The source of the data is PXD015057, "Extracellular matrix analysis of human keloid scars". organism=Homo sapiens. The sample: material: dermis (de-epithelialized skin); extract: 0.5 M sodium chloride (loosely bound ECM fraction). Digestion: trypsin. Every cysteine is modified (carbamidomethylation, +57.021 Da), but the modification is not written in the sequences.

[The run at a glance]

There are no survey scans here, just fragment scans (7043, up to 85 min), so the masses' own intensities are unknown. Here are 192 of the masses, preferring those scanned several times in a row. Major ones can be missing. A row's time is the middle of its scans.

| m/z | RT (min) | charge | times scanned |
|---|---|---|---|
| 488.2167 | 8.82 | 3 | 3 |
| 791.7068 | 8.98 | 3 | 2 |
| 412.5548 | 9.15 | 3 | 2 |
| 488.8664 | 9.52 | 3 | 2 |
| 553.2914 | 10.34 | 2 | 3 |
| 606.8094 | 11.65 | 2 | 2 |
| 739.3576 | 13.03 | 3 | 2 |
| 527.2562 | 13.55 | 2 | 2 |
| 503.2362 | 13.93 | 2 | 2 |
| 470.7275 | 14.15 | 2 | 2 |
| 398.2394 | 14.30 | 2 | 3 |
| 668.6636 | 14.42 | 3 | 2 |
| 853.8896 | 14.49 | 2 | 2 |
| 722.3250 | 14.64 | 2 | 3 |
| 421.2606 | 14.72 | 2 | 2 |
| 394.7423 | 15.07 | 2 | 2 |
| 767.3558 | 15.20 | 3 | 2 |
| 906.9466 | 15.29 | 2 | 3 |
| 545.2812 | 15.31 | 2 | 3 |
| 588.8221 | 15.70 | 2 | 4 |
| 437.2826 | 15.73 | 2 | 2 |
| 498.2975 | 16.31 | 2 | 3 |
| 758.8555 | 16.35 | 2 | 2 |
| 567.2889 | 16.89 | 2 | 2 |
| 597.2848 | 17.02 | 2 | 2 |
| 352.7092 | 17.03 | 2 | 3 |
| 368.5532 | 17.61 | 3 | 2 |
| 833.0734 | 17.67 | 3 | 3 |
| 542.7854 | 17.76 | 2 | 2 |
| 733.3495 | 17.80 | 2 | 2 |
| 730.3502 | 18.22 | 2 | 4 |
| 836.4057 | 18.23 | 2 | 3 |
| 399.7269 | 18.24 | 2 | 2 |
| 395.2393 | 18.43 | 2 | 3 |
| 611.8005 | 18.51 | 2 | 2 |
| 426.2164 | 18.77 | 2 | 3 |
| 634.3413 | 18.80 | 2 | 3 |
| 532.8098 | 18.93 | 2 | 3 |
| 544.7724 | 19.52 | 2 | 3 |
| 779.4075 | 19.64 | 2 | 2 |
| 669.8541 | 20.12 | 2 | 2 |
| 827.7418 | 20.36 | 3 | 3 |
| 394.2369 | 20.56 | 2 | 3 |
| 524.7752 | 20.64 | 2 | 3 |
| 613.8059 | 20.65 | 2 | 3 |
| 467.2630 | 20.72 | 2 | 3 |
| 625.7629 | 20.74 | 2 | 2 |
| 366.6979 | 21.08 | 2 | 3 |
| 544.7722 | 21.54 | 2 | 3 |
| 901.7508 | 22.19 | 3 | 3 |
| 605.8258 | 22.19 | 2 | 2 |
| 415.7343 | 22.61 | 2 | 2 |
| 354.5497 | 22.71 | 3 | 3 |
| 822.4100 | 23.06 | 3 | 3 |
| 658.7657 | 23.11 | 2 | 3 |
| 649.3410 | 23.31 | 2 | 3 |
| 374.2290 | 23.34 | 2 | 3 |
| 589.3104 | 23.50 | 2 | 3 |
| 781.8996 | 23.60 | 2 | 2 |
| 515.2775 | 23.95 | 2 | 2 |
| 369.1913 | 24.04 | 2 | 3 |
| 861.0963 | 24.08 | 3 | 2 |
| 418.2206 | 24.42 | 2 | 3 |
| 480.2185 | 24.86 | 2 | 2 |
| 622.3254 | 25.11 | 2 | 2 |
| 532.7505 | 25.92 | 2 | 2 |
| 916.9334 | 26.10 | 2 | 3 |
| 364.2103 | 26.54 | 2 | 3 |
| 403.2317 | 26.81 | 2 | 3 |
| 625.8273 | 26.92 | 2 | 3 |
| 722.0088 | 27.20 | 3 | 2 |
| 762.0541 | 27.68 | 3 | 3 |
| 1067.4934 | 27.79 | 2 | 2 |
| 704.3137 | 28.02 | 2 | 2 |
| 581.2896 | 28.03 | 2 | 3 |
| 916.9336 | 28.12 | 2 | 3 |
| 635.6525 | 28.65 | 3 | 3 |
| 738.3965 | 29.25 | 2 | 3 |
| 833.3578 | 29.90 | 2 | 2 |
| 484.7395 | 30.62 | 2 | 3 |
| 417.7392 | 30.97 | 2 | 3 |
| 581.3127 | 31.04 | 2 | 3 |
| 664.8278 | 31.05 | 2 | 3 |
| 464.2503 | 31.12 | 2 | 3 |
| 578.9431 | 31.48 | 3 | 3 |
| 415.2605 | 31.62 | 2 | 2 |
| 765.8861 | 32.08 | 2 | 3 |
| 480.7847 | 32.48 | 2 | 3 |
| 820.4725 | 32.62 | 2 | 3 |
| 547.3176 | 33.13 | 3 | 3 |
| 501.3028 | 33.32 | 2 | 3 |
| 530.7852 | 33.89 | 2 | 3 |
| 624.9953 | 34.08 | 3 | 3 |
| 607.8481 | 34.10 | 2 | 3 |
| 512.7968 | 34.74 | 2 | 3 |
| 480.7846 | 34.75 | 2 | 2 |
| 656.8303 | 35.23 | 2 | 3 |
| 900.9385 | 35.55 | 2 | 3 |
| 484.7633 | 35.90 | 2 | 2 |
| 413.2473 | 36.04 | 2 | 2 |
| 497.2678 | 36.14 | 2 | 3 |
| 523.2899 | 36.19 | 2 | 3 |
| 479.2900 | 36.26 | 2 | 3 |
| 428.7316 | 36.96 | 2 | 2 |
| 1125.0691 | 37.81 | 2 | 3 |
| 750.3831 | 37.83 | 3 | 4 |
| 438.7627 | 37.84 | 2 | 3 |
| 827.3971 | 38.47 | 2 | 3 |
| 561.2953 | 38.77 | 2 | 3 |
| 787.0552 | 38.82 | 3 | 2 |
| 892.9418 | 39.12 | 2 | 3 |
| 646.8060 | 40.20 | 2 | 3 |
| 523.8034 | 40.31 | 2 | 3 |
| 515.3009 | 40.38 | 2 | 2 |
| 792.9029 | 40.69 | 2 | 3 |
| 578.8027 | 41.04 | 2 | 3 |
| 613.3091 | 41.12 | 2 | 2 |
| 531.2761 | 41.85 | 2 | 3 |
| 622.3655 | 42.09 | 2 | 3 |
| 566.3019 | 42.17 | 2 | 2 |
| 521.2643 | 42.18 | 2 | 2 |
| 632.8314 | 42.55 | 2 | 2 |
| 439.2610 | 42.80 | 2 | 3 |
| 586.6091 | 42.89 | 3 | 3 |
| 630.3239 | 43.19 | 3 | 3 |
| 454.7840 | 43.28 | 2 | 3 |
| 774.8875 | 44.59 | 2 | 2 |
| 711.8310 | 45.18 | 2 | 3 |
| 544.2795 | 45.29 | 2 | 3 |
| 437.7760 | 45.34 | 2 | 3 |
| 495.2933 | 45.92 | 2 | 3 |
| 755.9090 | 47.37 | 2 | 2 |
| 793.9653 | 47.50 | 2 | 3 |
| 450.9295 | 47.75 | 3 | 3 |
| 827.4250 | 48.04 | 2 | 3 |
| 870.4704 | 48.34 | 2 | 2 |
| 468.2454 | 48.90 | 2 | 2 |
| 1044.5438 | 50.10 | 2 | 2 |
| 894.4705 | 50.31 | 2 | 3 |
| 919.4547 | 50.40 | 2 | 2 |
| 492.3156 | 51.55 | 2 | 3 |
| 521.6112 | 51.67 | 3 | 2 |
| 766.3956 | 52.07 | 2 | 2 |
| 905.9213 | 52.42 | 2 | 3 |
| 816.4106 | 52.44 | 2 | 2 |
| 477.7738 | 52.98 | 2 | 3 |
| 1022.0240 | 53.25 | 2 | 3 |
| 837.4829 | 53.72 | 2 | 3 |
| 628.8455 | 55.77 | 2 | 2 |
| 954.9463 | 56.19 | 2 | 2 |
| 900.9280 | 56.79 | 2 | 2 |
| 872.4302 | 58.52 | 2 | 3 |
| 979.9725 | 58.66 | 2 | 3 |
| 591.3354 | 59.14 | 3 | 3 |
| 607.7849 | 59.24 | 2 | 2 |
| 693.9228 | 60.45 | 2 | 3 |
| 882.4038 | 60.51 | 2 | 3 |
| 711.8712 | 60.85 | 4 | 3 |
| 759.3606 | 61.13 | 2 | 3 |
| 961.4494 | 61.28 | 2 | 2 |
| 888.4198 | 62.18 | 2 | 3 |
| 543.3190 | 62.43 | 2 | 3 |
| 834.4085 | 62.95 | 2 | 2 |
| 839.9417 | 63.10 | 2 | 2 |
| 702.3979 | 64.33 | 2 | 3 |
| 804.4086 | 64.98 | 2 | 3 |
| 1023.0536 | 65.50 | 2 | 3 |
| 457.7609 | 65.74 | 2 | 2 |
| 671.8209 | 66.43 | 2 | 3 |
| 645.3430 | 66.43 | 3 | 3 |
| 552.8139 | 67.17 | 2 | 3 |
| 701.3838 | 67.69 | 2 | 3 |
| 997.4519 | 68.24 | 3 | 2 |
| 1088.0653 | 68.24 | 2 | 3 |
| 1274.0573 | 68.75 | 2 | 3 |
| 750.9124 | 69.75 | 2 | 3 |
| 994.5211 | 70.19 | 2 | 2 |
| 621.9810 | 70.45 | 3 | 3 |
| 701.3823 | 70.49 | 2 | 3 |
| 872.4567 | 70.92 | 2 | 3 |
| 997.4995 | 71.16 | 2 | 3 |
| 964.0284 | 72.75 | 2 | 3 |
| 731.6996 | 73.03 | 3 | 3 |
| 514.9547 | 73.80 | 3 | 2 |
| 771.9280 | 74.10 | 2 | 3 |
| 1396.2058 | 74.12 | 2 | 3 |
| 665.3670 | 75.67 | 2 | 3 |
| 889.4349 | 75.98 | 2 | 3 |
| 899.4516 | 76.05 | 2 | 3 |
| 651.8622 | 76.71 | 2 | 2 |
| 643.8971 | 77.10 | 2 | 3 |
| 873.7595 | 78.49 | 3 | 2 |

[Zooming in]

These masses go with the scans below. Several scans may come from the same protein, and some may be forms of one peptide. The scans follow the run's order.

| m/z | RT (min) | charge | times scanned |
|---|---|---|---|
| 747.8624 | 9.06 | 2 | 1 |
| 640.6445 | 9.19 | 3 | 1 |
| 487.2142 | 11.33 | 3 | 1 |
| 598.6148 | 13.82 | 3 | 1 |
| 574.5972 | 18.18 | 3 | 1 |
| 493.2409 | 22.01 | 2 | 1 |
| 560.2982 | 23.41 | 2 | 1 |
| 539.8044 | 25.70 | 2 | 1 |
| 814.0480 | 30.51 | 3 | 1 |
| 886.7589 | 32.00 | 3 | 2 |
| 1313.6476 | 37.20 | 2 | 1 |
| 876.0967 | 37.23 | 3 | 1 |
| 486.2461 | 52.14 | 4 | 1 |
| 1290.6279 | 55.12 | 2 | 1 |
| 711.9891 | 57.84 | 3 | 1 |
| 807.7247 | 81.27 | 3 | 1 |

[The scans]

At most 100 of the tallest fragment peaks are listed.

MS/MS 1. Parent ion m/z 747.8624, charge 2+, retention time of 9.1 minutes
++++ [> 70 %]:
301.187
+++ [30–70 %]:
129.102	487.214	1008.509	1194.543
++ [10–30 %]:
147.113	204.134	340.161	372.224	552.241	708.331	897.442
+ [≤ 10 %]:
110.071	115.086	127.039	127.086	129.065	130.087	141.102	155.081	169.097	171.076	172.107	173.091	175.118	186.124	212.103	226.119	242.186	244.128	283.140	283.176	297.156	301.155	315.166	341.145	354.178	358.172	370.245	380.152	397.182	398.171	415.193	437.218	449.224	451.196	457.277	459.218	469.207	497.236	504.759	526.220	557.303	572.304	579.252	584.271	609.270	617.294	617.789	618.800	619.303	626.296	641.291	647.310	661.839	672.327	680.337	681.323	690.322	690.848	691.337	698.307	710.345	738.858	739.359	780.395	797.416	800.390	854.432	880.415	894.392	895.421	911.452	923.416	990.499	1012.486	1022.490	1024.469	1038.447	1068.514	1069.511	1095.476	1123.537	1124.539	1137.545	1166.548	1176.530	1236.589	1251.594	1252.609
Fragment assignments: 127.086 (int. PG-CO), 129.065 (int. GA), 129.102 (y1-H2O), 130.087 (y1-NH3), 147.113 (y1), 155.081 (int. PG), 186.124 (y2-H2O), 204.134 (y2), 212.103 (int. PGG), 226.119 (int. PGA), 244.128 (int. DK), 283.140 (b3-H2O), 283.176 (y3-H2O), 297.156 (int. KGE-H2O), 301.187 (y3), 315.166 (int. KGE), 340.161 (b4-H2O), 341.145 (b4-NH3), 358.172 (b4), 437.218 (int. PGGPGA), 457.277 (y5), 459.218 (a5), 469.207 (b5-H2O), 487.214 (b5), 497.236 (int. PGADGV), 504.759 (y12++), 572.304 (y6), 584.271 (b6), 641.291 (b7), 661.839 (y15++), 698.307 (b8), 710.345 (y16-H2O++), 738.858 (prec-H2O++), 739.359 (prec-H2O++ M+1), 780.395 (y9-NH3), 797.416 (y9), 854.432 (y10), 911.452 (y11), 923.416 (b11), 990.499 (y12-H2O), 1008.509 (y12), 1038.447 (b12), 1095.476 (b13), 1137.545 (y13), 1166.548 (a14), 1176.530 (b14-H2O), 1194.543 (b14)
ID: GDKGEPGGPGADGVPGK - very high, 99%
Source protein: Collagen alpha-1(III) chain (COL3A1, P02461)
Apparently also in the isolation window: LKQVEDEKNSFR/2 at m/z 746.89, with 175.118 (y1), 242.186 (b2), 370.245 (b3), 895.421 (y7), 1024.469 (y8), 1123.537 (y9), 1251.594 (y10)

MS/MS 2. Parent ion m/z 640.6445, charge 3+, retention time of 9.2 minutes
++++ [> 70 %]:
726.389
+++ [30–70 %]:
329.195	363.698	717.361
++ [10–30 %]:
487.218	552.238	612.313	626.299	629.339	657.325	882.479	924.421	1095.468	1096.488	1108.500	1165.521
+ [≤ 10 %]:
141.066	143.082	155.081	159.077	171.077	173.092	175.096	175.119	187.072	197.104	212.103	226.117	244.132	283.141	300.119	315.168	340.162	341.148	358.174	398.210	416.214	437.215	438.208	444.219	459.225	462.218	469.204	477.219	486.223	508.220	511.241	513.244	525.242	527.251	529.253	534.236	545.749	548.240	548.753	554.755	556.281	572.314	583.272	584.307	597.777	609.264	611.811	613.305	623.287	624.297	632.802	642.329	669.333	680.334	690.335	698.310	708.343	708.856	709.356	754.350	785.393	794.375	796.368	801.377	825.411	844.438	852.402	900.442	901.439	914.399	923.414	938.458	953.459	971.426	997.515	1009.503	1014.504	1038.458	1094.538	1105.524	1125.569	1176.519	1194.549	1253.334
Relative to scan 1, this peptide measures about 425.20 Da heavier. Shared peaks include that scan's b4, b5, b8, b11, b12, b13 and b14. Shifted by that mass: that scan's y1 to 572.314 (y5 here), y2 to 629.339 (y6 here), y3 to 726.389 (y7 here), y5 to 882.479 (y9 here), y6 to 997.515 (y10 here).
Fragment assignments: 155.081 (int. PG), 159.077 (int. GE-CO), 171.077 (b4-NH3++), 175.119 (y1), 187.072 (int. GE), 212.103 (int. PGG), 226.117 (int. PGA), 283.141 (b3-H2O), 315.168 (y6++), 329.195 (y3), 340.162 (b4-H2O), 341.148 (b4-NH3), 358.174 (b4), 363.698 (y7++), 437.215 (int. PGGPGA), 444.219 (y4), 462.218 (b11++), 469.204 (b5-H2O), 487.218 (b5), 548.240 (b13++), 572.314 (y5), 597.777 (b14++), 611.811 (y13++), 612.313 (y6-NH3), 623.287 (b7-H2O), 629.339 (y6), 698.310 (b8), 708.343 (y16-H2O++), 708.856 (y16-NH3++), 709.356 (y7-NH3), 717.361 (y16++), 726.389 (y7), 796.368 (b18++), 801.377 (y18-H2O++), 882.479 (y9), 923.414 (b11), 997.515 (y10), 1038.458 (b12), 1095.468 (b13), 1125.569 (y12), 1176.519 (b14-H2O), 1194.549 (b14)
ID: GDKGEPGGPGADGVPGKDGPR - very high, 99%
Source protein: Collagen alpha-1(III) chain (COL3A1, P02461)

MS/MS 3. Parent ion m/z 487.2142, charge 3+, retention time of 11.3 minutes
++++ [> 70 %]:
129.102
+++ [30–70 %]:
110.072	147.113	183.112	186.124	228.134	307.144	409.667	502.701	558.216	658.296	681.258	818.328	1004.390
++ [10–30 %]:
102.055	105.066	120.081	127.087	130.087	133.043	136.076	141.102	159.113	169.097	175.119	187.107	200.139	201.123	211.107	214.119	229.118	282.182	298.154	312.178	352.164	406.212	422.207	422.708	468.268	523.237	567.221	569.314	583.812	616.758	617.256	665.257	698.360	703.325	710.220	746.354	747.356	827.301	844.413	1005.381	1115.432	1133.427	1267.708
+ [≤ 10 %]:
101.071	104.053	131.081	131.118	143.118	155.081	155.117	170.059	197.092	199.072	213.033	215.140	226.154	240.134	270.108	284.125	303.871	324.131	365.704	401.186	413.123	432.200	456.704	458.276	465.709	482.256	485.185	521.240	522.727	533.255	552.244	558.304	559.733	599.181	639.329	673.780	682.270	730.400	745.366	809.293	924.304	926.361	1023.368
Fragment assignments: 102.055 (imm E), 110.072 (imm H), 129.102 (y1-H2O), 130.087 (y1-NH3), 133.043 (imm C(cam)), 147.113 (y1), 200.139 (a2), 211.107 (b2-NH3), 228.134 (b2), 307.144 (y2), 324.131 (int. GEH), 406.212 (y3), 409.667 (y6++), 413.123 (int. HCD), 502.701 (y8++), 521.240 (y4), 558.216 (y9-H2O++), 567.221 (y9++), 616.758 (y10++), 617.256 (y10++ M+1), 665.257 (y11-NH3++), 673.780 (y11++), 818.328 (y6), 1004.390 (y8), 1115.432 (y9-H2O), 1133.427 (y9)
ID: LNVEGEHCDVCK - very high, 99%
Source protein: Laminin subunit beta-1 (LAMB1, P07942)

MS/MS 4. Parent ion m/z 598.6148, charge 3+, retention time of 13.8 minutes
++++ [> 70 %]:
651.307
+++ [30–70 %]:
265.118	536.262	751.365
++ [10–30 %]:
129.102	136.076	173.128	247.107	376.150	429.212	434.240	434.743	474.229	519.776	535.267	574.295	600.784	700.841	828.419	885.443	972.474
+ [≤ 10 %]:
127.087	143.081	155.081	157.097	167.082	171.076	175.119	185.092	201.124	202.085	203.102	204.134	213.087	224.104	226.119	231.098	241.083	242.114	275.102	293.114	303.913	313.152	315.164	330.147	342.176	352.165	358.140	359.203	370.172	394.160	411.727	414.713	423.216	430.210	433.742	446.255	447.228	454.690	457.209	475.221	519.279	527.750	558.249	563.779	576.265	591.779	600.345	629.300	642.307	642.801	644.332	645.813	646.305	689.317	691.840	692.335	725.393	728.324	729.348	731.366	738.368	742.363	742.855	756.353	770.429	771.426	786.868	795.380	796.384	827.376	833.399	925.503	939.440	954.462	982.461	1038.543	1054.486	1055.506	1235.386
Fragment assignments: 136.076 (imm Y), 157.097 (int. SP-CO), 167.082 (int. SP-H2O), 173.128 (int. TV-CO), 175.119 (y1), 185.092 (int. SP), 201.124 (int. TV), 203.102 (int. TE-CO), 213.087 (int. TE-H2O), 231.098 (int. TE), 265.118 (a2), 275.102 (b2-H2O), 293.114 (b2), 313.152 (int. GASP), 342.176 (y3-NH3), 359.203 (y3), 376.150 (b3-H2O), 394.160 (b3), 423.216 (y8++), 429.212 (y4-NH3), 475.221 (b4-H2O), 527.750 (y10-NH3++), 536.262 (y10++), 574.295 (y6), 576.265 (b5-H2O), 591.779 (y11-H2O++), 600.784 (y11++), 642.307 (y12-H2O++), 642.801 (y12-NH3++), 651.307 (y12++), 689.317 (y7), 691.840 (y13-H2O++), 692.335 (y13-H2O++ M+1), 700.841 (y13++), 742.363 (y14-H2O++), 742.855 (y14-NH3++), 751.365 (y14++), 1054.486 (y10-NH3)
ID: EYTVTEPERDGASPSR - very high, 99%
Source protein: Nidogen-1 (NID1, P14543)

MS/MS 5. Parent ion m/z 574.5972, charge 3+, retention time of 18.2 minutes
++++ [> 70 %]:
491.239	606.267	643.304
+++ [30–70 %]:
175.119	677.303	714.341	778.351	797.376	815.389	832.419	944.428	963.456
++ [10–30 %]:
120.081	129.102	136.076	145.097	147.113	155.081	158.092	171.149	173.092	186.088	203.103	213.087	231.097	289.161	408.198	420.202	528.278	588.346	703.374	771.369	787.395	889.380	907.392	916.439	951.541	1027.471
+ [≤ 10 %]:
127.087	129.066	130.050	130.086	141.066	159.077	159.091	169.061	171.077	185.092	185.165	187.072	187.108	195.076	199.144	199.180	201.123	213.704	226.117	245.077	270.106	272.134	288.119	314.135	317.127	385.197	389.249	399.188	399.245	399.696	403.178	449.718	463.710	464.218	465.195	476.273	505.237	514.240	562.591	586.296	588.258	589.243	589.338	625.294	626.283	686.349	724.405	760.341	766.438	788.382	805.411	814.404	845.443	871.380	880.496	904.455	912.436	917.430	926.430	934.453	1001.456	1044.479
Fragment assignments: 145.097 (int. AT-CO), 155.081 (int. AT-H2O), 158.092 (y1-NH3), 159.077 (int. DA-CO), 173.092 (int. AT), 175.119 (y1), 187.072 (int. DA), 203.103 (int. TE-CO), 213.087 (int. TE-H2O), 231.097 (int. TE), 245.077 (int. ED), 270.106 (int. DAT-H2O), 272.134 (y2-NH3), 288.119 (int. DAT), 289.161 (y2), 317.127 (int. AMN), 399.188 (b7-H2O++), 403.178 (y3-NH3), 408.198 (b7++), 420.202 (y3), 463.710 (b8-H2O++), 491.239 (y4), 514.240 (b9-H2O++), 528.278 (b4), 588.258 (y5-H2O), 589.243 (y5-NH3), 606.267 (y5), 625.294 (b5-H2O), 626.283 (b5-NH3), 643.304 (b5), 677.303 (y6), 686.349 (a6), 714.341 (b6), 760.341 (y7-H2O), 778.351 (y7), 787.395 (a7), 797.376 (b7-H2O), 815.389 (b7), 889.380 (y8-H2O), 907.392 (y8), 916.439 (a8), 944.428 (b8), 1027.471 (b9-H2O)
ID: RELEDATETADAMNR - very high, 99%
Source protein: Myosin-9 (MYH9, P35579)

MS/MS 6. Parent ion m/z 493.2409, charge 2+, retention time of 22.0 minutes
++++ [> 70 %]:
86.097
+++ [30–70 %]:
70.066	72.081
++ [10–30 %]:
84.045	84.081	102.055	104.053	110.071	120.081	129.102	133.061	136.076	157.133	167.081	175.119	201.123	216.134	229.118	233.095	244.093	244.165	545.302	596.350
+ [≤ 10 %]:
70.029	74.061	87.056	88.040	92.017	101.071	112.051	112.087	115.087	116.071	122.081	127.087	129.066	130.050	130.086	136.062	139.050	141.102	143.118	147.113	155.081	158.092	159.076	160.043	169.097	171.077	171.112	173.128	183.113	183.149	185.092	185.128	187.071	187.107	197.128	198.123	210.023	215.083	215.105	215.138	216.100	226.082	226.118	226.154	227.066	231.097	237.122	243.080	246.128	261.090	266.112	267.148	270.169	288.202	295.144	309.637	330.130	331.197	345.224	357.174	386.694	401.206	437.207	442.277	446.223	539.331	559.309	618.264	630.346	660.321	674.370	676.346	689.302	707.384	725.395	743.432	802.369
Fragment assignments: 70.066 (imm P), 84.045 (imm E-H2O), 86.097 (imm L/I), 102.055 (a1), 104.053 (imm M), 112.087 (imm R-NH3), 158.092 (y1-NH3), 175.119 (y1), 233.095 (a2), 243.080 (b2-H2O), 261.090 (b2), 270.169 (y5++), 288.202 (y2), 345.224 (y3), 442.277 (y4), 539.331 (y5), 596.350 (y6), 707.384 (y7-H2O), 725.395 (y7)
ID: EMEGPPGLR - very high, 99%
Source protein: GDH/6PGL endoplasmic bifunctional protein (H6PD, O95479)

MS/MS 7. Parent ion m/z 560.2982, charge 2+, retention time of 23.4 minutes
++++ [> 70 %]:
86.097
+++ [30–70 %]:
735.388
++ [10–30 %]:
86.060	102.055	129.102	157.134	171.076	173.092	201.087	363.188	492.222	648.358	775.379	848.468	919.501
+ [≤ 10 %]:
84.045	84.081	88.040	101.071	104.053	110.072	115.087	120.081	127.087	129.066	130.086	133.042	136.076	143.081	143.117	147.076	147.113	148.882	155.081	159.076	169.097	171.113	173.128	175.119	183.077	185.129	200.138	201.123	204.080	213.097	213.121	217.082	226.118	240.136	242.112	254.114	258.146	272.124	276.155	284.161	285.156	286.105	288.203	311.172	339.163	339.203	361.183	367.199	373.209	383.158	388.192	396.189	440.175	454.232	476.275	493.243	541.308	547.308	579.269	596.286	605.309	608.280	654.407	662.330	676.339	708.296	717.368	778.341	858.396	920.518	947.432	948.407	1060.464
Fragment assignments: 84.045 (imm E-H2O), 84.081 (imm K-NH3), 86.097 (imm L/I), 102.055 (a1), 115.087 (int. AA-CO), 129.102 (y1-H2O), 130.086 (y1-NH3), 143.081 (int. AA), 147.113 (y1), 157.134 (int. AL-CO), 173.092 (a2), 173.128 (int. LS-CO), 183.077 (b2-H2O), 185.129 (int. AL), 201.087 (b2), 201.123 (int. LS), 217.082 (int. SE), 254.114 (b3-H2O), 258.146 (y2-H2O), 272.124 (b3), 276.155 (y2), 363.188 (y3), 367.199 (b4-H2O), 373.209 (int. ALST), 454.232 (b5-H2O), 476.275 (y4), 547.308 (y5), 648.358 (y6), 735.388 (y7), 848.468 (y8), 919.501 (y9)
ID: EAALSTALSEK - very high, 99%
Source protein: Prelamin-A/C (LMNA, P02545)

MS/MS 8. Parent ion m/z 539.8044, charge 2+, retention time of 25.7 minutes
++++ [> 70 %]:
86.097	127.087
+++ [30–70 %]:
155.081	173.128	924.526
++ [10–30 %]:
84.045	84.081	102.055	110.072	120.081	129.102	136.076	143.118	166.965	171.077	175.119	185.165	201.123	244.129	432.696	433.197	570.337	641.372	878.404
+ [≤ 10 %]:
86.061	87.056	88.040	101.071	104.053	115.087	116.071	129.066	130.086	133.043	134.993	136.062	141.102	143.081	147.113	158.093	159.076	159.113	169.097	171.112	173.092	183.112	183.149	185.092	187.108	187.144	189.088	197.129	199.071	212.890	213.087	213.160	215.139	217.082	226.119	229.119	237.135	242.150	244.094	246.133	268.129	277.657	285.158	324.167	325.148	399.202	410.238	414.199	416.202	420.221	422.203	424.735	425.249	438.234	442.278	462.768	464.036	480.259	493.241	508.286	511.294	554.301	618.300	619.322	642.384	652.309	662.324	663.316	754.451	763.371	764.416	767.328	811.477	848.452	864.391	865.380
Fragment assignments: 86.097 (imm L/I), 101.071 (int. AG-CO), 127.087 (a2), 129.066 (int. AG), 141.102 (int. AP-CO), 143.081 (int. P[Oxidation]G-CO), 143.118 (int. GL-CO), 155.081 (b2), 158.093 (y1-NH3), 169.097 (int. AP), 171.077 (int. P[Oxidation]G), 171.112 (int. GL), 175.119 (y1), 226.119 (int. GAP), 242.150 (int. GLA), 268.129 (b3), 325.148 (b4), 410.238 (a5), 420.221 (b5-H2O), 425.249 (y4-NH3), 438.234 (b5), 442.278 (y4), 462.768 (y10++), 511.294 (y11++), 570.337 (y6), 619.322 (b8-H2O), 641.372 (y7), 754.451 (y8), 811.477 (y9), 924.526 (y10)
ID: GPP[Oxidation]GLAGAPGLR - high, 90%
Source protein: Collagen alpha-1(III) chain (COL3A1, P02461)

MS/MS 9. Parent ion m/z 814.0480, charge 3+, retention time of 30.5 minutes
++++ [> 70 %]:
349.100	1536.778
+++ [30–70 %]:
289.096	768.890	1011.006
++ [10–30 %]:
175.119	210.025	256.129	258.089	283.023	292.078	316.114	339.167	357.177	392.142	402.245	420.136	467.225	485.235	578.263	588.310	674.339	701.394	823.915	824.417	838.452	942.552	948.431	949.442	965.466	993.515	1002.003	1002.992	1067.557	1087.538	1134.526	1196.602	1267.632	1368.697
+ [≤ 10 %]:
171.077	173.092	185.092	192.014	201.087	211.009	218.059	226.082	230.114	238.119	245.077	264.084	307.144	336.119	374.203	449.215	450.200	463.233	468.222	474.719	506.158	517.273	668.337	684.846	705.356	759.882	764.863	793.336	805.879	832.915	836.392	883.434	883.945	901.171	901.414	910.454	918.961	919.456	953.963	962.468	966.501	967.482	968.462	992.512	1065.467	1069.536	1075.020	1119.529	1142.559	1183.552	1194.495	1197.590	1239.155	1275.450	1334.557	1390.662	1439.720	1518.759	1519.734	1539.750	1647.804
Fragment assignments: 173.092 (int. AT), 175.119 (y1), 185.092 (int. PS), 201.087 (int. AE), 218.059 (int. CG), 230.114 (int. TQ), 238.119 (int. APS-H2O), 256.129 (int. APS), 264.084 (a2), 289.096 (int. CGA), 292.078 (b2), 349.100 (b3), 357.177 (int. PSAT), 392.142 (a4), 402.245 (y3), 420.136 (b4), 485.235 (int. PSATQ), 517.273 (y4), 588.310 (y5), 684.846 (y12++), 701.394 (y6), 759.882 (y14-H2O++), 768.890 (y14++), 823.915 (y15-H2O++), 824.417 (y15-NH3++), 832.915 (y15++), 838.452 (y7), 883.434 (y16++), 910.454 (y17-NH3++), 918.961 (y17++), 919.456 (y17++ M+1), 953.963 (y18-NH3++), 962.468 (y18++), 966.501 (y8), 1002.003 (y19-H2O++), 1011.006 (y19++), 1067.557 (y9), 1196.602 (y10), 1267.632 (y11), 1368.697 (y12), 1439.720 (y13), 1518.759 (y14-H2O), 1519.734 (y14-NH3), 1536.778 (y14), 1647.804 (y15-NH3)
ID: MCGAPSATQPATAETQHIADQVR - very high, 99%
Source protein: Cystatin-B (CSTB, P04080)

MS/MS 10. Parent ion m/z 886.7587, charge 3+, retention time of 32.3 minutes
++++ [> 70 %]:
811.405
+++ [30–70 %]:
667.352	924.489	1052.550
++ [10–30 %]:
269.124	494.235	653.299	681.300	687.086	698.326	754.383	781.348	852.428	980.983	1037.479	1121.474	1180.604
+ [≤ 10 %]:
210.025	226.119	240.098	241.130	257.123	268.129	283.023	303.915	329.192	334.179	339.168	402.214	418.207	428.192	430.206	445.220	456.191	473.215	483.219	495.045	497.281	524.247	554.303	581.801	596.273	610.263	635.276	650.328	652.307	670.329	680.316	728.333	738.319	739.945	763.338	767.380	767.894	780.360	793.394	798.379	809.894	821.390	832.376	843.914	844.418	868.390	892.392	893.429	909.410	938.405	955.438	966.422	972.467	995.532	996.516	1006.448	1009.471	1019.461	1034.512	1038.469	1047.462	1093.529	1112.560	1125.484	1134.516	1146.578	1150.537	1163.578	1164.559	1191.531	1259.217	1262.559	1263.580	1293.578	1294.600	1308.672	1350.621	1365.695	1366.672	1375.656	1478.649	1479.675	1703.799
Fragment assignments: 226.119 (int. PGA), 257.123 (int. QQ), 268.129 (int. P[Oxidation]GP), 269.124 (int. PGN), 329.192 (y3), 334.179 (y7++), 339.168 (int. PGAP[Oxidation]), 445.220 (a5), 456.191 (b5-NH3), 473.215 (b5), 483.219 (int. PGAP[Oxidation]GS), 494.235 (int. PGNPGA), 497.281 (y5), 524.247 (int. P[Oxidation]GPAGQ), 554.303 (y6), 581.801 (y13-H2O++), 610.263 (b7-NH3), 650.328 (y7-NH3), 667.352 (y7), 670.329 (a8), 680.316 (b8-H2O), 681.300 (b8-NH3), 698.326 (b8), 754.383 (y8), 767.380 (y17++), 793.394 (y9-H2O), 811.405 (y9), 843.914 (y19-NH3++), 852.428 (y19++), 868.390 (b10), 924.489 (y10), 938.405 (b11-NH3), 955.438 (b11), 972.467 (y22-NH3++), 980.983 (y22++), 995.532 (y11), 1052.550 (y12), 1093.529 (y25++), 1125.484 (b13), 1150.537 (y26++), 1163.578 (y13-NH3), 1180.604 (y13), 1293.578 (b15), 1308.672 (y14), 1350.621 (b16), 1365.695 (y15), 1478.649 (b17)
ID: GFPGNPGAP[Oxidation]GSP[Oxidation]GPAGQQGAIGSP[Oxidation]GPAGPR - moderate, 70%
Source protein: Collagen alpha-1(III) chain (COL3A1, P02461), if the peptide is right

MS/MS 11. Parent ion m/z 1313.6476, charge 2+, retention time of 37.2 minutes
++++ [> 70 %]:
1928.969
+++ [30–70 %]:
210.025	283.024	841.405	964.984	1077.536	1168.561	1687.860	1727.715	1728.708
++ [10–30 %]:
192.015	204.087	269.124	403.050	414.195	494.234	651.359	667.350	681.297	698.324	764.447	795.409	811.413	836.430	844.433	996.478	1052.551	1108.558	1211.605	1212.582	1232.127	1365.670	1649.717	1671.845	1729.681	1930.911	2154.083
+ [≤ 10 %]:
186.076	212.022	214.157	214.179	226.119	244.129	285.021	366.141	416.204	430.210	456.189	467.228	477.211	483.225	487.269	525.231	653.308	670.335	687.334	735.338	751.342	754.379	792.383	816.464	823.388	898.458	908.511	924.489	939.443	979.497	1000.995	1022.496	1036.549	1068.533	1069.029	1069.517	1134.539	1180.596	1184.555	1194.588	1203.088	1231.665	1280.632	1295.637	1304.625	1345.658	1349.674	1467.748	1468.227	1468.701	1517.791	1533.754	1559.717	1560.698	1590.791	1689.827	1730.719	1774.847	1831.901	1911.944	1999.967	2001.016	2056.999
Fragment assignments: 226.119 (int. PGA), 269.124 (int. PGN), 456.189 (b5-NH3), 494.234 (int. PGNPGA), 667.350 (y7), 681.297 (b8-NH3), 698.324 (b8), 754.379 (y8), 811.413 (y9), 844.433 (y19++), 924.489 (y10), 939.443 (b11), 964.984 (y22++), 1052.551 (y12), 1068.533 (y25-H2O++), 1069.029 (y25-NH3++), 1077.536 (y25++), 1134.539 (y26++), 1180.596 (y13), 1203.088 (y28-NH3++), 1211.605 (y28++), 1304.625 (prec-H2O++), 1365.670 (y15), 1533.754 (y17), 1590.791 (y18), 1687.860 (y19), 1831.901 (y21), 1911.944 (y22-NH3), 1928.969 (y22), 1999.967 (y23), 2056.999 (y24), 2154.083 (y25)
ID: GFPGNPGAPGSPGPAGQQGAIGSP[Oxidation]GPAGPR - low, 60%
Source protein: Collagen alpha-1(III) chain (COL3A1, P02461), if the peptide is right

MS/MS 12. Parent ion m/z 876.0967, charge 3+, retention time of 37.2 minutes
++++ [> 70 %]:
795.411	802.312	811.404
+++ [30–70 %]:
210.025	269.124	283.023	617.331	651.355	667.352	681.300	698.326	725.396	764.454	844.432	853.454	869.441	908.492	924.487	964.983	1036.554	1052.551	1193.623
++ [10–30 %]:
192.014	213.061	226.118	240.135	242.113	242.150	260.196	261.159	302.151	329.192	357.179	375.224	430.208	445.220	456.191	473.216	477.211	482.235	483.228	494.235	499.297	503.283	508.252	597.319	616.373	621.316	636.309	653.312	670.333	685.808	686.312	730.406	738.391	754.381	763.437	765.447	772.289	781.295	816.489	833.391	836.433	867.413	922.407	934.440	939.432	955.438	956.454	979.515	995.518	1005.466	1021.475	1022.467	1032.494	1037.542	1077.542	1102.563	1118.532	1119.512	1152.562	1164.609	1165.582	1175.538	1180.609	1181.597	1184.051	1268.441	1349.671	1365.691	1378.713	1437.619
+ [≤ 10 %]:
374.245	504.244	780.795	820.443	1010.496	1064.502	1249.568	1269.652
Fragment assignments: 226.118 (int. PGA), 242.113 (int. PGS), 242.150 (int. GAI), 269.124 (int. PGN), 302.151 (b3), 329.192 (y3), 445.220 (a5), 456.191 (b5-NH3), 473.216 (b5), 482.235 (int. PAGQQ), 494.235 (int. PGNPGA), 508.252 (int. PGPAGQ), 667.352 (y7), 670.333 (a8), 681.300 (b8-NH3), 698.326 (b8), 754.381 (y8), 811.404 (y9), 844.432 (y19++), 922.407 (b11-NH3), 924.487 (y10), 939.432 (b11), 956.454 (y22-NH3++), 964.983 (y22++), 995.518 (y11), 1052.551 (y12), 1077.542 (y25++), 1180.609 (y13), 1365.691 (y15)
ID: GFPGNPGAPGSPGPAGQQGAIGSP[Oxidation]GPAGPR - very low, 30%
Source protein: Collagen alpha-1(III) chain (COL3A1, P02461), if the peptide is right

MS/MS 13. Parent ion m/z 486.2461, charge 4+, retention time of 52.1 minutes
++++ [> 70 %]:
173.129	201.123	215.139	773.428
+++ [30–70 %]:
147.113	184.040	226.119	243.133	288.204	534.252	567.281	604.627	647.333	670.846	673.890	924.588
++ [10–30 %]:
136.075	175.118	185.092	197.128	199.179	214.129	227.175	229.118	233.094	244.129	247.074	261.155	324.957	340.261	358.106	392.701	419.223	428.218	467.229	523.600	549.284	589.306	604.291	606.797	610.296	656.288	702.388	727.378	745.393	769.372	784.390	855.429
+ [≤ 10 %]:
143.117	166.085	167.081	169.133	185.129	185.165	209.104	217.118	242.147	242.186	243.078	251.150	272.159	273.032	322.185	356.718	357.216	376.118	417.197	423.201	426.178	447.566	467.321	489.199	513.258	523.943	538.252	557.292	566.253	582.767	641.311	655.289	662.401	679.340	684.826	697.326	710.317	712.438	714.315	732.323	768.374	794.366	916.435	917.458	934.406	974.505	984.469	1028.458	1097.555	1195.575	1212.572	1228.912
Fragment assignments: 147.113 (y1), 215.139 (a2), 243.133 (b2), 244.129 (y2-NH3), 261.155 (y2), 322.185 (int. AHI), 358.106 (int. EMD-H2O), 376.118 (int. EMD), 392.701 (y7++), 419.223 (y4), 423.201 (b7++), 428.218 (y8++), 447.566 (y12+++), 489.199 (b4), 523.600 (y14+++), 534.252 (y5), 549.284 (y10++), 567.281 (y15+++), 606.797 (y11++), 610.296 (y16+++), 647.333 (y6), 670.846 (y12++), 727.378 (y13++), 784.390 (y7), 855.429 (y8), 984.469 (y9), 1097.555 (y10), 1212.572 (y11)
ID: LEMDLKDLEAHIDSANK - very high, 99%
Source protein: Myosin-9 (MYH9, P35579)

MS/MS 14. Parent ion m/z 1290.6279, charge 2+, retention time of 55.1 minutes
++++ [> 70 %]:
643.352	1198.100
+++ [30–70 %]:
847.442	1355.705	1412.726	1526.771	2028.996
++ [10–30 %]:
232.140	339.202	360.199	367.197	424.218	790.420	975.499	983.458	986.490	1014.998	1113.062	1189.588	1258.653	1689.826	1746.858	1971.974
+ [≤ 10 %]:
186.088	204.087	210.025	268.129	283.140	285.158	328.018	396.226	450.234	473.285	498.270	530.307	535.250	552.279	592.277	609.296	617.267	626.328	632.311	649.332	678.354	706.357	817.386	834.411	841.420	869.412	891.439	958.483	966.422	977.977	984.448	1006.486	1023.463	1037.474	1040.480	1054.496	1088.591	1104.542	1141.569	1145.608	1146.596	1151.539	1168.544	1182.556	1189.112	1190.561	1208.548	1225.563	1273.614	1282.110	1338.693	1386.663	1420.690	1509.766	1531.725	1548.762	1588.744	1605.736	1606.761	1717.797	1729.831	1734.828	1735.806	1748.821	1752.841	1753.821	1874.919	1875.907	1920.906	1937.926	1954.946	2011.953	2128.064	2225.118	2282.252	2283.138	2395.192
Fragment assignments: 186.088 (b2), 232.140 (y2), 268.129 (int. P[Oxidation]GP), 283.140 (int. GPQ), 360.199 (y3), 367.197 (int. P[Oxidation]GPV), 424.218 (int. P[Oxidation]GPVG), 473.285 (y4), 530.307 (y5), 535.250 (b6-NH3), 552.279 (b6), 592.277 (b7-NH3), 609.296 (b7), 617.267 (int. PQGYNG), 626.328 (y6-NH3), 643.352 (y6), 678.354 (y13++), 706.357 (b8), 790.420 (y7), 817.386 (b9-NH3), 834.411 (b9), 847.442 (y8), 891.439 (b10), 958.483 (y9-NH3), 975.499 (y9), 977.977 (y19-NH3++), 986.490 (y19++), 1006.486 (y20-NH3++), 1014.998 (y20++), 1037.474 (b11-NH3), 1054.496 (b11), 1088.591 (y10), 1104.542 (y22-NH3++), 1113.062 (y22++), 1141.569 (y23++), 1145.608 (y11), 1168.544 (b12), 1189.588 (y24-NH3++), 1198.100 (y24++), 1208.548 (b13-NH3), 1225.563 (b13), 1258.653 (y12), 1282.110 (prec-NH3++), 1338.693 (y13-NH3), 1355.705 (y13), 1412.726 (y14), 1509.766 (y15-NH3), 1526.771 (y15), 1588.744 (b17-NH3), 1689.826 (y16), 1729.831 (y17-NH3), 1746.858 (y17), 1874.919 (y18), 1875.907 (y18 M+1), 1920.906 (b20-NH3), 1937.926 (b20), 1954.946 (y19-NH3), 1971.974 (y19), 2011.953 (y20-NH3), 2028.996 (y20), 2128.064 (y21), 2225.118 (y22), 2395.192 (y24)
ID: GQP[Oxidation]GPVGPQGYNGPP[Oxidation]GLQGFP[Oxidation]GLQGR - moderate, 70%
Source protein: Collagen alpha-2(IV) chain (COL4A2, P08572), if the peptide is right

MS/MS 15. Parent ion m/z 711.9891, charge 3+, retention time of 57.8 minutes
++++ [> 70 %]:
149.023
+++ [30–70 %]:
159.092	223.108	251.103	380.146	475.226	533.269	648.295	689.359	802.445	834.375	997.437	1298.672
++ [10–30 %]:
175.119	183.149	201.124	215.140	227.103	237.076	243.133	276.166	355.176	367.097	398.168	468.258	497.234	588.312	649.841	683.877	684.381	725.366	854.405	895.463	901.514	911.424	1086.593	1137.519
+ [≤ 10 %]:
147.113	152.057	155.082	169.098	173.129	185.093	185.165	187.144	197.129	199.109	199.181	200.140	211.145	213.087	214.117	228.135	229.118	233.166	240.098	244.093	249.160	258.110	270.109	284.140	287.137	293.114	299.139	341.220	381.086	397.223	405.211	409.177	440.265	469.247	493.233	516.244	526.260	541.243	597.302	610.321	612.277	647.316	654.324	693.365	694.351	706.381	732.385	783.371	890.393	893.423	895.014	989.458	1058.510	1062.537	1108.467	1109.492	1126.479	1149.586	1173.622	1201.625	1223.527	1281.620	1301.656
Fragment assignments: 159.092 (imm W), 169.098 (b2), 175.119 (y1), 276.166 (y2), 355.176 (b3), 397.223 (int. PWI), 405.211 (y3), 409.177 (y6-NH3++), 440.265 (a4), 468.258 (b4), 516.244 (y4-NH3), 533.269 (y4), 597.302 (b5), 612.277 (y9++), 648.295 (y5), 654.324 (int. PWIEQ), 725.366 (b6), 783.371 (int. PWIEQE), 834.375 (y6), 854.405 (b7), 890.393 (y14++), 893.423 (b8-H2O), 911.424 (b8), 997.437 (y7), 1108.467 (y8-H2O), 1126.479 (y8), 1137.519 (b10), 1223.527 (y9)
ID: APWIEQEGPEYWDQETR - very high, 99%
Source protein: HLA class I histocompatibility antigen, A alpha chain (HLA-A, P04439)

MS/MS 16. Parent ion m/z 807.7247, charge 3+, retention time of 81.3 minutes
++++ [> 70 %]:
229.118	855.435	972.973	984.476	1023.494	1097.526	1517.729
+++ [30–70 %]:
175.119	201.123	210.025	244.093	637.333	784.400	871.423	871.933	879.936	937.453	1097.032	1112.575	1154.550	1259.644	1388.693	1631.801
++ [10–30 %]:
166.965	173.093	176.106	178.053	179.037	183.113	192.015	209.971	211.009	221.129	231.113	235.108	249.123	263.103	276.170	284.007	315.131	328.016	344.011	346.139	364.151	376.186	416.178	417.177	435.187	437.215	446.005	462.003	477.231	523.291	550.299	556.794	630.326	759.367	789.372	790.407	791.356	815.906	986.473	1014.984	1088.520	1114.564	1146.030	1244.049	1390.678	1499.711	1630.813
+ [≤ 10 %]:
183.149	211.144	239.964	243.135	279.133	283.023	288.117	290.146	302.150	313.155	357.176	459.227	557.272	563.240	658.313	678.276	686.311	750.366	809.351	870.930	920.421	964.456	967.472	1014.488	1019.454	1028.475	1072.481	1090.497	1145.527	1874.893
Fragment assignments: 173.093 (int. TA), 175.119 (y1), 201.123 (a2), 221.129 (int. FT-CO), 229.118 (b2), 231.113 (int. FT-H2O), 235.108 (int. FS), 243.135 (int. IE), 244.093 (int. DQ), 249.123 (int. FT), 263.103 (int. DF), 276.170 (int. FK), 288.117 (int. TAD), 290.146 (y2), 315.131 (int. ADQ), 346.139 (int. DFT-H2O), 357.176 (int. DQI), 364.151 (int. DFT), 376.186 (b3), 416.178 (int. TADQ), 435.187 (int. DFTA), 437.215 (y3), 459.227 (b4-H2O), 477.231 (b4), 550.299 (y4), 556.794 (y9++), 630.326 (y10++), 637.333 (y5), 750.366 (y12-H2O++), 759.367 (y12++), 784.400 (y6), 791.356 (b7), 815.906 (y13++), 855.435 (y7), 870.930 (y14-H2O++), 871.423 (y14-NH3++), 879.936 (y14++), 937.453 (y15++), 964.456 (y16-NH3++), 972.973 (y16++), 984.476 (y8), 1014.488 (y17-H2O++), 1014.984 (y17-NH3++), 1023.494 (y17++), 1088.520 (y18-NH3++), 1097.032 (y18++), 1097.526 (y18++ M+1), 1112.575 (y9), 1145.527 (y19-H2O++), 1146.030 (y19-NH3++), 1154.550 (y19++), 1259.644 (y10), 1388.693 (y11), 1499.711 (y12-H2O), 1517.729 (y12), 1630.813 (y13)
ID: IDFTADQIEEFKEAFSLFDR - very high, 99%
Source protein: Myosin light chain 4 (MYL4, P12829)

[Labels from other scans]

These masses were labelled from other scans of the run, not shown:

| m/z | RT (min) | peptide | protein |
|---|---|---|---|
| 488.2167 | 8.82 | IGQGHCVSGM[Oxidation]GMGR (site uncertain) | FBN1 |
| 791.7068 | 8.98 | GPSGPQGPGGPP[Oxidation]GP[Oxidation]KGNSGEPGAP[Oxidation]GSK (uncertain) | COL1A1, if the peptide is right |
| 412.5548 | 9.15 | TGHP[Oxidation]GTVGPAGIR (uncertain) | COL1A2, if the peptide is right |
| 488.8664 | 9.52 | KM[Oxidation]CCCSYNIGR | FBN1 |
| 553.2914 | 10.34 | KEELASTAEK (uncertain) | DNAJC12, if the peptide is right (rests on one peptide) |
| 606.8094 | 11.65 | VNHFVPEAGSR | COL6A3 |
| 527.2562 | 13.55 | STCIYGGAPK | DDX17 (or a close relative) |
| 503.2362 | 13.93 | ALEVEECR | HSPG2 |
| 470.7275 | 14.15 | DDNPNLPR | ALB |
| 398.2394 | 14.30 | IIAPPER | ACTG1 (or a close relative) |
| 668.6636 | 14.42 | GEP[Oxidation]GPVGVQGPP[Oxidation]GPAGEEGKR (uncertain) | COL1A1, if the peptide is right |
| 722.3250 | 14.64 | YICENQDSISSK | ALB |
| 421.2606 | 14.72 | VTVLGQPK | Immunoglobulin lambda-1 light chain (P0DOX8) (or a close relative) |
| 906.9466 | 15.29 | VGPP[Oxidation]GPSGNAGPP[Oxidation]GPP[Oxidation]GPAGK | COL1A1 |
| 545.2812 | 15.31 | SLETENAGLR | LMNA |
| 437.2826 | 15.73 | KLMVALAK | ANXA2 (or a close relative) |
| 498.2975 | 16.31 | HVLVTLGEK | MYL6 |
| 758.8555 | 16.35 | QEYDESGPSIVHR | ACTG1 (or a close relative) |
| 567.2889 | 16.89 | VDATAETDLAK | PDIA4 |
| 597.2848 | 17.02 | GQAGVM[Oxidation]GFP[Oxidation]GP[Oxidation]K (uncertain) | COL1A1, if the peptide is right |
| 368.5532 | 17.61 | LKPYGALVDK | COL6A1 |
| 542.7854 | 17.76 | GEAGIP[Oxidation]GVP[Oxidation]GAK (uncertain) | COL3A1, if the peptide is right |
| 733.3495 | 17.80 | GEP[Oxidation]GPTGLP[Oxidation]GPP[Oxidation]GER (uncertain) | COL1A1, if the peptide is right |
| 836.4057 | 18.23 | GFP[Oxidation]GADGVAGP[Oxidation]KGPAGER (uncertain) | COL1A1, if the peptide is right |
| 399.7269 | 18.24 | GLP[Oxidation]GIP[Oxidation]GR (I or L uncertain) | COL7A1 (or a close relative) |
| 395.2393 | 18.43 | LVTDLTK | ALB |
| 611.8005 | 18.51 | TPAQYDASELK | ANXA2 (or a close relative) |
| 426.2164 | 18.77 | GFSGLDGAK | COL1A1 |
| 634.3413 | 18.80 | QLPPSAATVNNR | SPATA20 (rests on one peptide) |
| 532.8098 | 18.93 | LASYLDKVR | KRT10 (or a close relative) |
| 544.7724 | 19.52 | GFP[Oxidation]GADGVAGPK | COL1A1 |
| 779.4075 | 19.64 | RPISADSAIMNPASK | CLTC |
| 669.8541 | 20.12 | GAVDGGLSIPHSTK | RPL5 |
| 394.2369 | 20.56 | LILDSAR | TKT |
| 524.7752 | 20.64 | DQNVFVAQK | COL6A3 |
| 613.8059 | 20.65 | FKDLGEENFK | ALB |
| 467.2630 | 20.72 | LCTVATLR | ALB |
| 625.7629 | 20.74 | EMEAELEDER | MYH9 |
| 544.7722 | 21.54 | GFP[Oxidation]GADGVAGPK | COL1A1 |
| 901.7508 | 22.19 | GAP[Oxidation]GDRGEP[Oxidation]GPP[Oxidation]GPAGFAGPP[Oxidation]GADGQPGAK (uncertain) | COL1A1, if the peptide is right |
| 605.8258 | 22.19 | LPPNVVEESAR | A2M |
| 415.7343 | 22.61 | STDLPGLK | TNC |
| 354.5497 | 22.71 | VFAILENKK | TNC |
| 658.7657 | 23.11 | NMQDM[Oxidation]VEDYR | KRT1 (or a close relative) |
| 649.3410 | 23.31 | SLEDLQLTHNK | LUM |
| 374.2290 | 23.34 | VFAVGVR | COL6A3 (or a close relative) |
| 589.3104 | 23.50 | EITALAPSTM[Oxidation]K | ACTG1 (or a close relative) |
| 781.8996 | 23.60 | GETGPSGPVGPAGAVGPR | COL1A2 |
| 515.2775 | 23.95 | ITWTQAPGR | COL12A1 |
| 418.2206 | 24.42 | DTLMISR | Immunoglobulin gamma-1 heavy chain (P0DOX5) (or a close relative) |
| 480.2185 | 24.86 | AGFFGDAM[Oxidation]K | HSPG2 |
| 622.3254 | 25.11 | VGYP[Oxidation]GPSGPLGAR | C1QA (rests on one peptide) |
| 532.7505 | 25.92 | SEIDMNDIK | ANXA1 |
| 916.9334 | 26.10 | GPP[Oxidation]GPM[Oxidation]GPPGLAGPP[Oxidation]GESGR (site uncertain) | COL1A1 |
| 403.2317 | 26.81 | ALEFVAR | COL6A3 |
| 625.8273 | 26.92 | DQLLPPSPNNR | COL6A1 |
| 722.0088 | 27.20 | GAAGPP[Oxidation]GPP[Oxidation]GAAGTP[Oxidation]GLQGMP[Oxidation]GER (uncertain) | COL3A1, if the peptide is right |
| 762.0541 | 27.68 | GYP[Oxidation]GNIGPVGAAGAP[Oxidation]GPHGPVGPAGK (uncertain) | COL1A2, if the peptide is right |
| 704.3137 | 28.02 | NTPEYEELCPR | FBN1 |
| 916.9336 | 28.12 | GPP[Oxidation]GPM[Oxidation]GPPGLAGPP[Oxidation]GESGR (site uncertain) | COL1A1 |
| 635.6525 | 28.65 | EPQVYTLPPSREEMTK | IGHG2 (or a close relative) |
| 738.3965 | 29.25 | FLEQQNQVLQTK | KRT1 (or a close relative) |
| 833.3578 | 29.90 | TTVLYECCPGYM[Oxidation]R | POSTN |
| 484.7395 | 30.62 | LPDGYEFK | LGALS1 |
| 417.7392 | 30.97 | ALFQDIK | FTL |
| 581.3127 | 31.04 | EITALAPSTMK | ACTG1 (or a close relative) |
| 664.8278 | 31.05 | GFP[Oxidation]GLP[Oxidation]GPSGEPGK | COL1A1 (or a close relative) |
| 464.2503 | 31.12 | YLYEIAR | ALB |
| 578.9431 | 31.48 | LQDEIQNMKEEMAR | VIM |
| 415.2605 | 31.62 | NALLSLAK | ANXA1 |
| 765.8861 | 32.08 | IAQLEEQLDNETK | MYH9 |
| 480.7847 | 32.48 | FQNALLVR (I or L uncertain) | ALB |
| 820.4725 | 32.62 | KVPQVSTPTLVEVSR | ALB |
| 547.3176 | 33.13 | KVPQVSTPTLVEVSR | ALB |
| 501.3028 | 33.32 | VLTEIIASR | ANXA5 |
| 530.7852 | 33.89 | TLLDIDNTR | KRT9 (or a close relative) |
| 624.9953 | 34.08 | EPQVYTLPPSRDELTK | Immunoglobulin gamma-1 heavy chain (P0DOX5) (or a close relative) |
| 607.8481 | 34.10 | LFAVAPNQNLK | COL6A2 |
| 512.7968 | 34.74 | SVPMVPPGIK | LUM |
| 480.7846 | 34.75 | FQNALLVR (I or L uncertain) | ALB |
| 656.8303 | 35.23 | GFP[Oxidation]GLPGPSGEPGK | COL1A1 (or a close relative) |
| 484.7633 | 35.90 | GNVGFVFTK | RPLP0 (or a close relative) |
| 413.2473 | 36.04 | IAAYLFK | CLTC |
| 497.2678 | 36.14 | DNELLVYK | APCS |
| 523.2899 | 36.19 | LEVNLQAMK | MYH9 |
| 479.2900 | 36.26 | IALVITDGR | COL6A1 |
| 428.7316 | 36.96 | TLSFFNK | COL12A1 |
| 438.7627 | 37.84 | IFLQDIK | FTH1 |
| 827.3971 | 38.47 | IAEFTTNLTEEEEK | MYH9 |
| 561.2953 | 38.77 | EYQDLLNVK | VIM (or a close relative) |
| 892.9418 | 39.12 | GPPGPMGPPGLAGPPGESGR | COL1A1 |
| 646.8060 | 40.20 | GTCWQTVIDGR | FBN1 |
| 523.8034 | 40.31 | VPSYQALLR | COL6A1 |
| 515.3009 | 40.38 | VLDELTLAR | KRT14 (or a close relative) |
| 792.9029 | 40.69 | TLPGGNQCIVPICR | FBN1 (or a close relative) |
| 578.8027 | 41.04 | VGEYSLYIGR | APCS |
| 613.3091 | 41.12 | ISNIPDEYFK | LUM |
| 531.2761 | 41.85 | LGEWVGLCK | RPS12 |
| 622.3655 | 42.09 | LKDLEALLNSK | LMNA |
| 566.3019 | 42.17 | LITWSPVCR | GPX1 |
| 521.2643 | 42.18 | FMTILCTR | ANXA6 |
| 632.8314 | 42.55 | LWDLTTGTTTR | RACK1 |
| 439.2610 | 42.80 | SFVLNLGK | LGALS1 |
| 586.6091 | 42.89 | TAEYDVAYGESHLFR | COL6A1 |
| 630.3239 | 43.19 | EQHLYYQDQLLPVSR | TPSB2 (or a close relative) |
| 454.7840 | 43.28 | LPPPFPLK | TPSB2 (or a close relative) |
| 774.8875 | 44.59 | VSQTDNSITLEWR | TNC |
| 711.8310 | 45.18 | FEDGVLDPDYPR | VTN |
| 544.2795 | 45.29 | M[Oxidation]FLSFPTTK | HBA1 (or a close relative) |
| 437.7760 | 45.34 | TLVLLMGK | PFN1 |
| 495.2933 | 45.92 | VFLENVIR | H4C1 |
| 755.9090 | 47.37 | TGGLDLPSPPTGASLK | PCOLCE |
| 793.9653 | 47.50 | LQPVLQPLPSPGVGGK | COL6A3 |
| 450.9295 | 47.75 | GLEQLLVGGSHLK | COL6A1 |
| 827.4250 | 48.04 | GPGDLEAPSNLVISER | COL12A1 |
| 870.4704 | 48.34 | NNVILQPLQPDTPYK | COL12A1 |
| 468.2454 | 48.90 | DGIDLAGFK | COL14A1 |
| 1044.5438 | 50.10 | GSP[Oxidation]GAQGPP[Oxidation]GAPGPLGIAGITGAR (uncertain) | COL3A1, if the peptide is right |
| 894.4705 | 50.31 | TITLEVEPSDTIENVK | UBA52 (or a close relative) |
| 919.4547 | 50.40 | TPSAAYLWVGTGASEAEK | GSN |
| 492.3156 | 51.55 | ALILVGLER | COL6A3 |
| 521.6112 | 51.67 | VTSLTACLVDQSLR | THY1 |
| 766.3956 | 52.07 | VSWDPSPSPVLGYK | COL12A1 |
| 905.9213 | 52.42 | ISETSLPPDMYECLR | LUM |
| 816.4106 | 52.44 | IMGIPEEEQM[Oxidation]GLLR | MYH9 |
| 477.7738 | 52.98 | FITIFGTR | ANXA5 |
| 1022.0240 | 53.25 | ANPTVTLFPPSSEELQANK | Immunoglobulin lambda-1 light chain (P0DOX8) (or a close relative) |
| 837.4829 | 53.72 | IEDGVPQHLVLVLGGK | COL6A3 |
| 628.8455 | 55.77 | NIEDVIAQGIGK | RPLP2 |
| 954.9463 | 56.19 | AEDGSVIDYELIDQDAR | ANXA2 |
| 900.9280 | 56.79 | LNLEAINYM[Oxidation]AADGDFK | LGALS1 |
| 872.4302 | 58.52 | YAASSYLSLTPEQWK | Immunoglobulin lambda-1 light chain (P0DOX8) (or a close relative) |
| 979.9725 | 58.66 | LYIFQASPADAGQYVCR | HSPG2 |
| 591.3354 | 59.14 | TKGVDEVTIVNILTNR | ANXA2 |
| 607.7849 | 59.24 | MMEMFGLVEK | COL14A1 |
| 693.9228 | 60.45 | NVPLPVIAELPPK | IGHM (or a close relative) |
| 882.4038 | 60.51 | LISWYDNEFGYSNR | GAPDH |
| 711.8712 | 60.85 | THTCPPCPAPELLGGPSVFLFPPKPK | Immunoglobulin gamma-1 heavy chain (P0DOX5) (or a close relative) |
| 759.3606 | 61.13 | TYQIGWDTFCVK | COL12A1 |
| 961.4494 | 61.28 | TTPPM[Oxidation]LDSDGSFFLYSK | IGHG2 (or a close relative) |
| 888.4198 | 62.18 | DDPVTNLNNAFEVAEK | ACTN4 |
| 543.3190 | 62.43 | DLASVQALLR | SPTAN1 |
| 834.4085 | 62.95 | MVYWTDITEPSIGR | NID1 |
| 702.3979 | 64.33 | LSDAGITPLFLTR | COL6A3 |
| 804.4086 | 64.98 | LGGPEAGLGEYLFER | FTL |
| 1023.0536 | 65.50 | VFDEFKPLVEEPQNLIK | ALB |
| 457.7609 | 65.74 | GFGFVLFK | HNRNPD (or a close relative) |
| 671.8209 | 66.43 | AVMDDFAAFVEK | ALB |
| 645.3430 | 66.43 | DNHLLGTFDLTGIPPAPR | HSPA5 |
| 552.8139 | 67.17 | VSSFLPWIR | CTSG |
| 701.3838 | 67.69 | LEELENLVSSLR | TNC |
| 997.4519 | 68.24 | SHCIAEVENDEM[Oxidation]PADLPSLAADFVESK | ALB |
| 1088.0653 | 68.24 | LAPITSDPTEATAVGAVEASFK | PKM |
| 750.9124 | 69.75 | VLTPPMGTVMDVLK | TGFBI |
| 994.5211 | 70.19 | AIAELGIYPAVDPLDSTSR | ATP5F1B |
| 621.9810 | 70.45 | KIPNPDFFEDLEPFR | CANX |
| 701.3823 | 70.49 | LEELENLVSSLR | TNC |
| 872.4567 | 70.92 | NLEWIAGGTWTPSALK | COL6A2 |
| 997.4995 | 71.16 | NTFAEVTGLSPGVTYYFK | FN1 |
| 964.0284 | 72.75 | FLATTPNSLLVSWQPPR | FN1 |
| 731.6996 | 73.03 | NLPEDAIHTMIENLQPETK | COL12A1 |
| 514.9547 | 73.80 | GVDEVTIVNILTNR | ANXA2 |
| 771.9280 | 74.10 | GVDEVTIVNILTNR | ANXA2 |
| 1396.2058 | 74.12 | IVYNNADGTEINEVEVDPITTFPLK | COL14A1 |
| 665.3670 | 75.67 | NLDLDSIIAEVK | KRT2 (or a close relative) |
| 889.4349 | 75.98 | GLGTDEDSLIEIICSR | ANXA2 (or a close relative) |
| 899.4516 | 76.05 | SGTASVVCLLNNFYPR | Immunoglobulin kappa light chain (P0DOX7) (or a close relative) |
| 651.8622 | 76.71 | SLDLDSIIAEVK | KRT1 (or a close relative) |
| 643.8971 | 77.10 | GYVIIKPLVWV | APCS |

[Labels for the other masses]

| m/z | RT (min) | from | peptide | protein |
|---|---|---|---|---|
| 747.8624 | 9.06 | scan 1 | GDKGEPGGPGADGVPGK | COL3A1 |
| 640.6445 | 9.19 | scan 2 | GDKGEPGGPGADGVPGKDGPR | COL3A1 |
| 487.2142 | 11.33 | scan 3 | LNVEGEHCDVCK | LAMB1 |
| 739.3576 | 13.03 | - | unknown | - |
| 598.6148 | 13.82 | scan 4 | EYTVTEPERDGASPSR | NID1 |
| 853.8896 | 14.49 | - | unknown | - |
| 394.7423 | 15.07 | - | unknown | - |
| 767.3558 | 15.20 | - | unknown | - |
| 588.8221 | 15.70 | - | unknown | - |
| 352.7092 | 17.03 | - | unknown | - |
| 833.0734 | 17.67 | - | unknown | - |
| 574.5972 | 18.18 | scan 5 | RELEDATETADAMNR | MYH9 |
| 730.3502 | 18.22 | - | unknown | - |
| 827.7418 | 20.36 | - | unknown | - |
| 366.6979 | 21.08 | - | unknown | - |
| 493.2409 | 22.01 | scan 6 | EMEGPPGLR | H6PD |
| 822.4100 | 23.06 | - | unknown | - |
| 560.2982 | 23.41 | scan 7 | EAALSTALSEK | LMNA |
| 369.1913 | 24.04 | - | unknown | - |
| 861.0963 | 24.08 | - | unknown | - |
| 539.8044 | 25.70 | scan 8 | GPP[Oxidation]GLAGAPGLR | COL3A1 |
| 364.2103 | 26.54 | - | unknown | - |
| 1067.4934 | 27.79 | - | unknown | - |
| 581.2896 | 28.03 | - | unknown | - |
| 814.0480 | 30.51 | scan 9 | MCGAPSATQPATAETQHIADQVR | CSTB |
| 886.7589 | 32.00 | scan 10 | GFPGNPGAP[Oxidation]GSP[Oxidation]GPAGQQGAIGSP[Oxidation]GPAGPR (uncertain) | COL3A1, if the peptide is right |
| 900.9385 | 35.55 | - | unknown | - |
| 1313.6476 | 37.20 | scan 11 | GFPGNPGAPGSPGPAGQQGAIGSP[Oxidation]GPAGPR (uncertain) | COL3A1, if the peptide is right |
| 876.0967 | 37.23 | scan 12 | GFPGNPGAPGSPGPAGQQGAIGSP[Oxidation]GPAGPR (only a guess) | COL3A1, if the peptide is right |
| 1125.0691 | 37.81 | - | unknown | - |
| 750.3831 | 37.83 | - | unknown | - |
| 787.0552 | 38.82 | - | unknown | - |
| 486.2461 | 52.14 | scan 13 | LEMDLKDLEAHIDSANK | MYH9 |
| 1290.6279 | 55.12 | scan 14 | GQP[Oxidation]GPVGPQGYNGPP[Oxidation]GLQGFP[Oxidation]GLQGR (uncertain) | COL4A2, if the peptide is right |
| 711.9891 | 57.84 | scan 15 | APWIEQEGPEYWDQETR | HLA-A |
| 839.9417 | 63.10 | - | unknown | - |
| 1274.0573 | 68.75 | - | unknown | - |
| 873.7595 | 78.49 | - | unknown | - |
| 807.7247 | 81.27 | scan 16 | IDFTADQIEEFKEAFSLFDR | MYL4 |

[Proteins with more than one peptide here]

- Scans 1, 2 and 8: 3 peptides of Collagen alpha-1(III) chain (COL3A1, P02461). These scans cover residues 684-695 and 741-761 of its 1466 residues. Scans 10, 11 and 12 may belong here too.
- Scans 5 and 13: 2 peptides of Myosin-9 (MYH9, P35579). These scans cover residues 1615-1631 and 1898-1912 of its 1960 residues.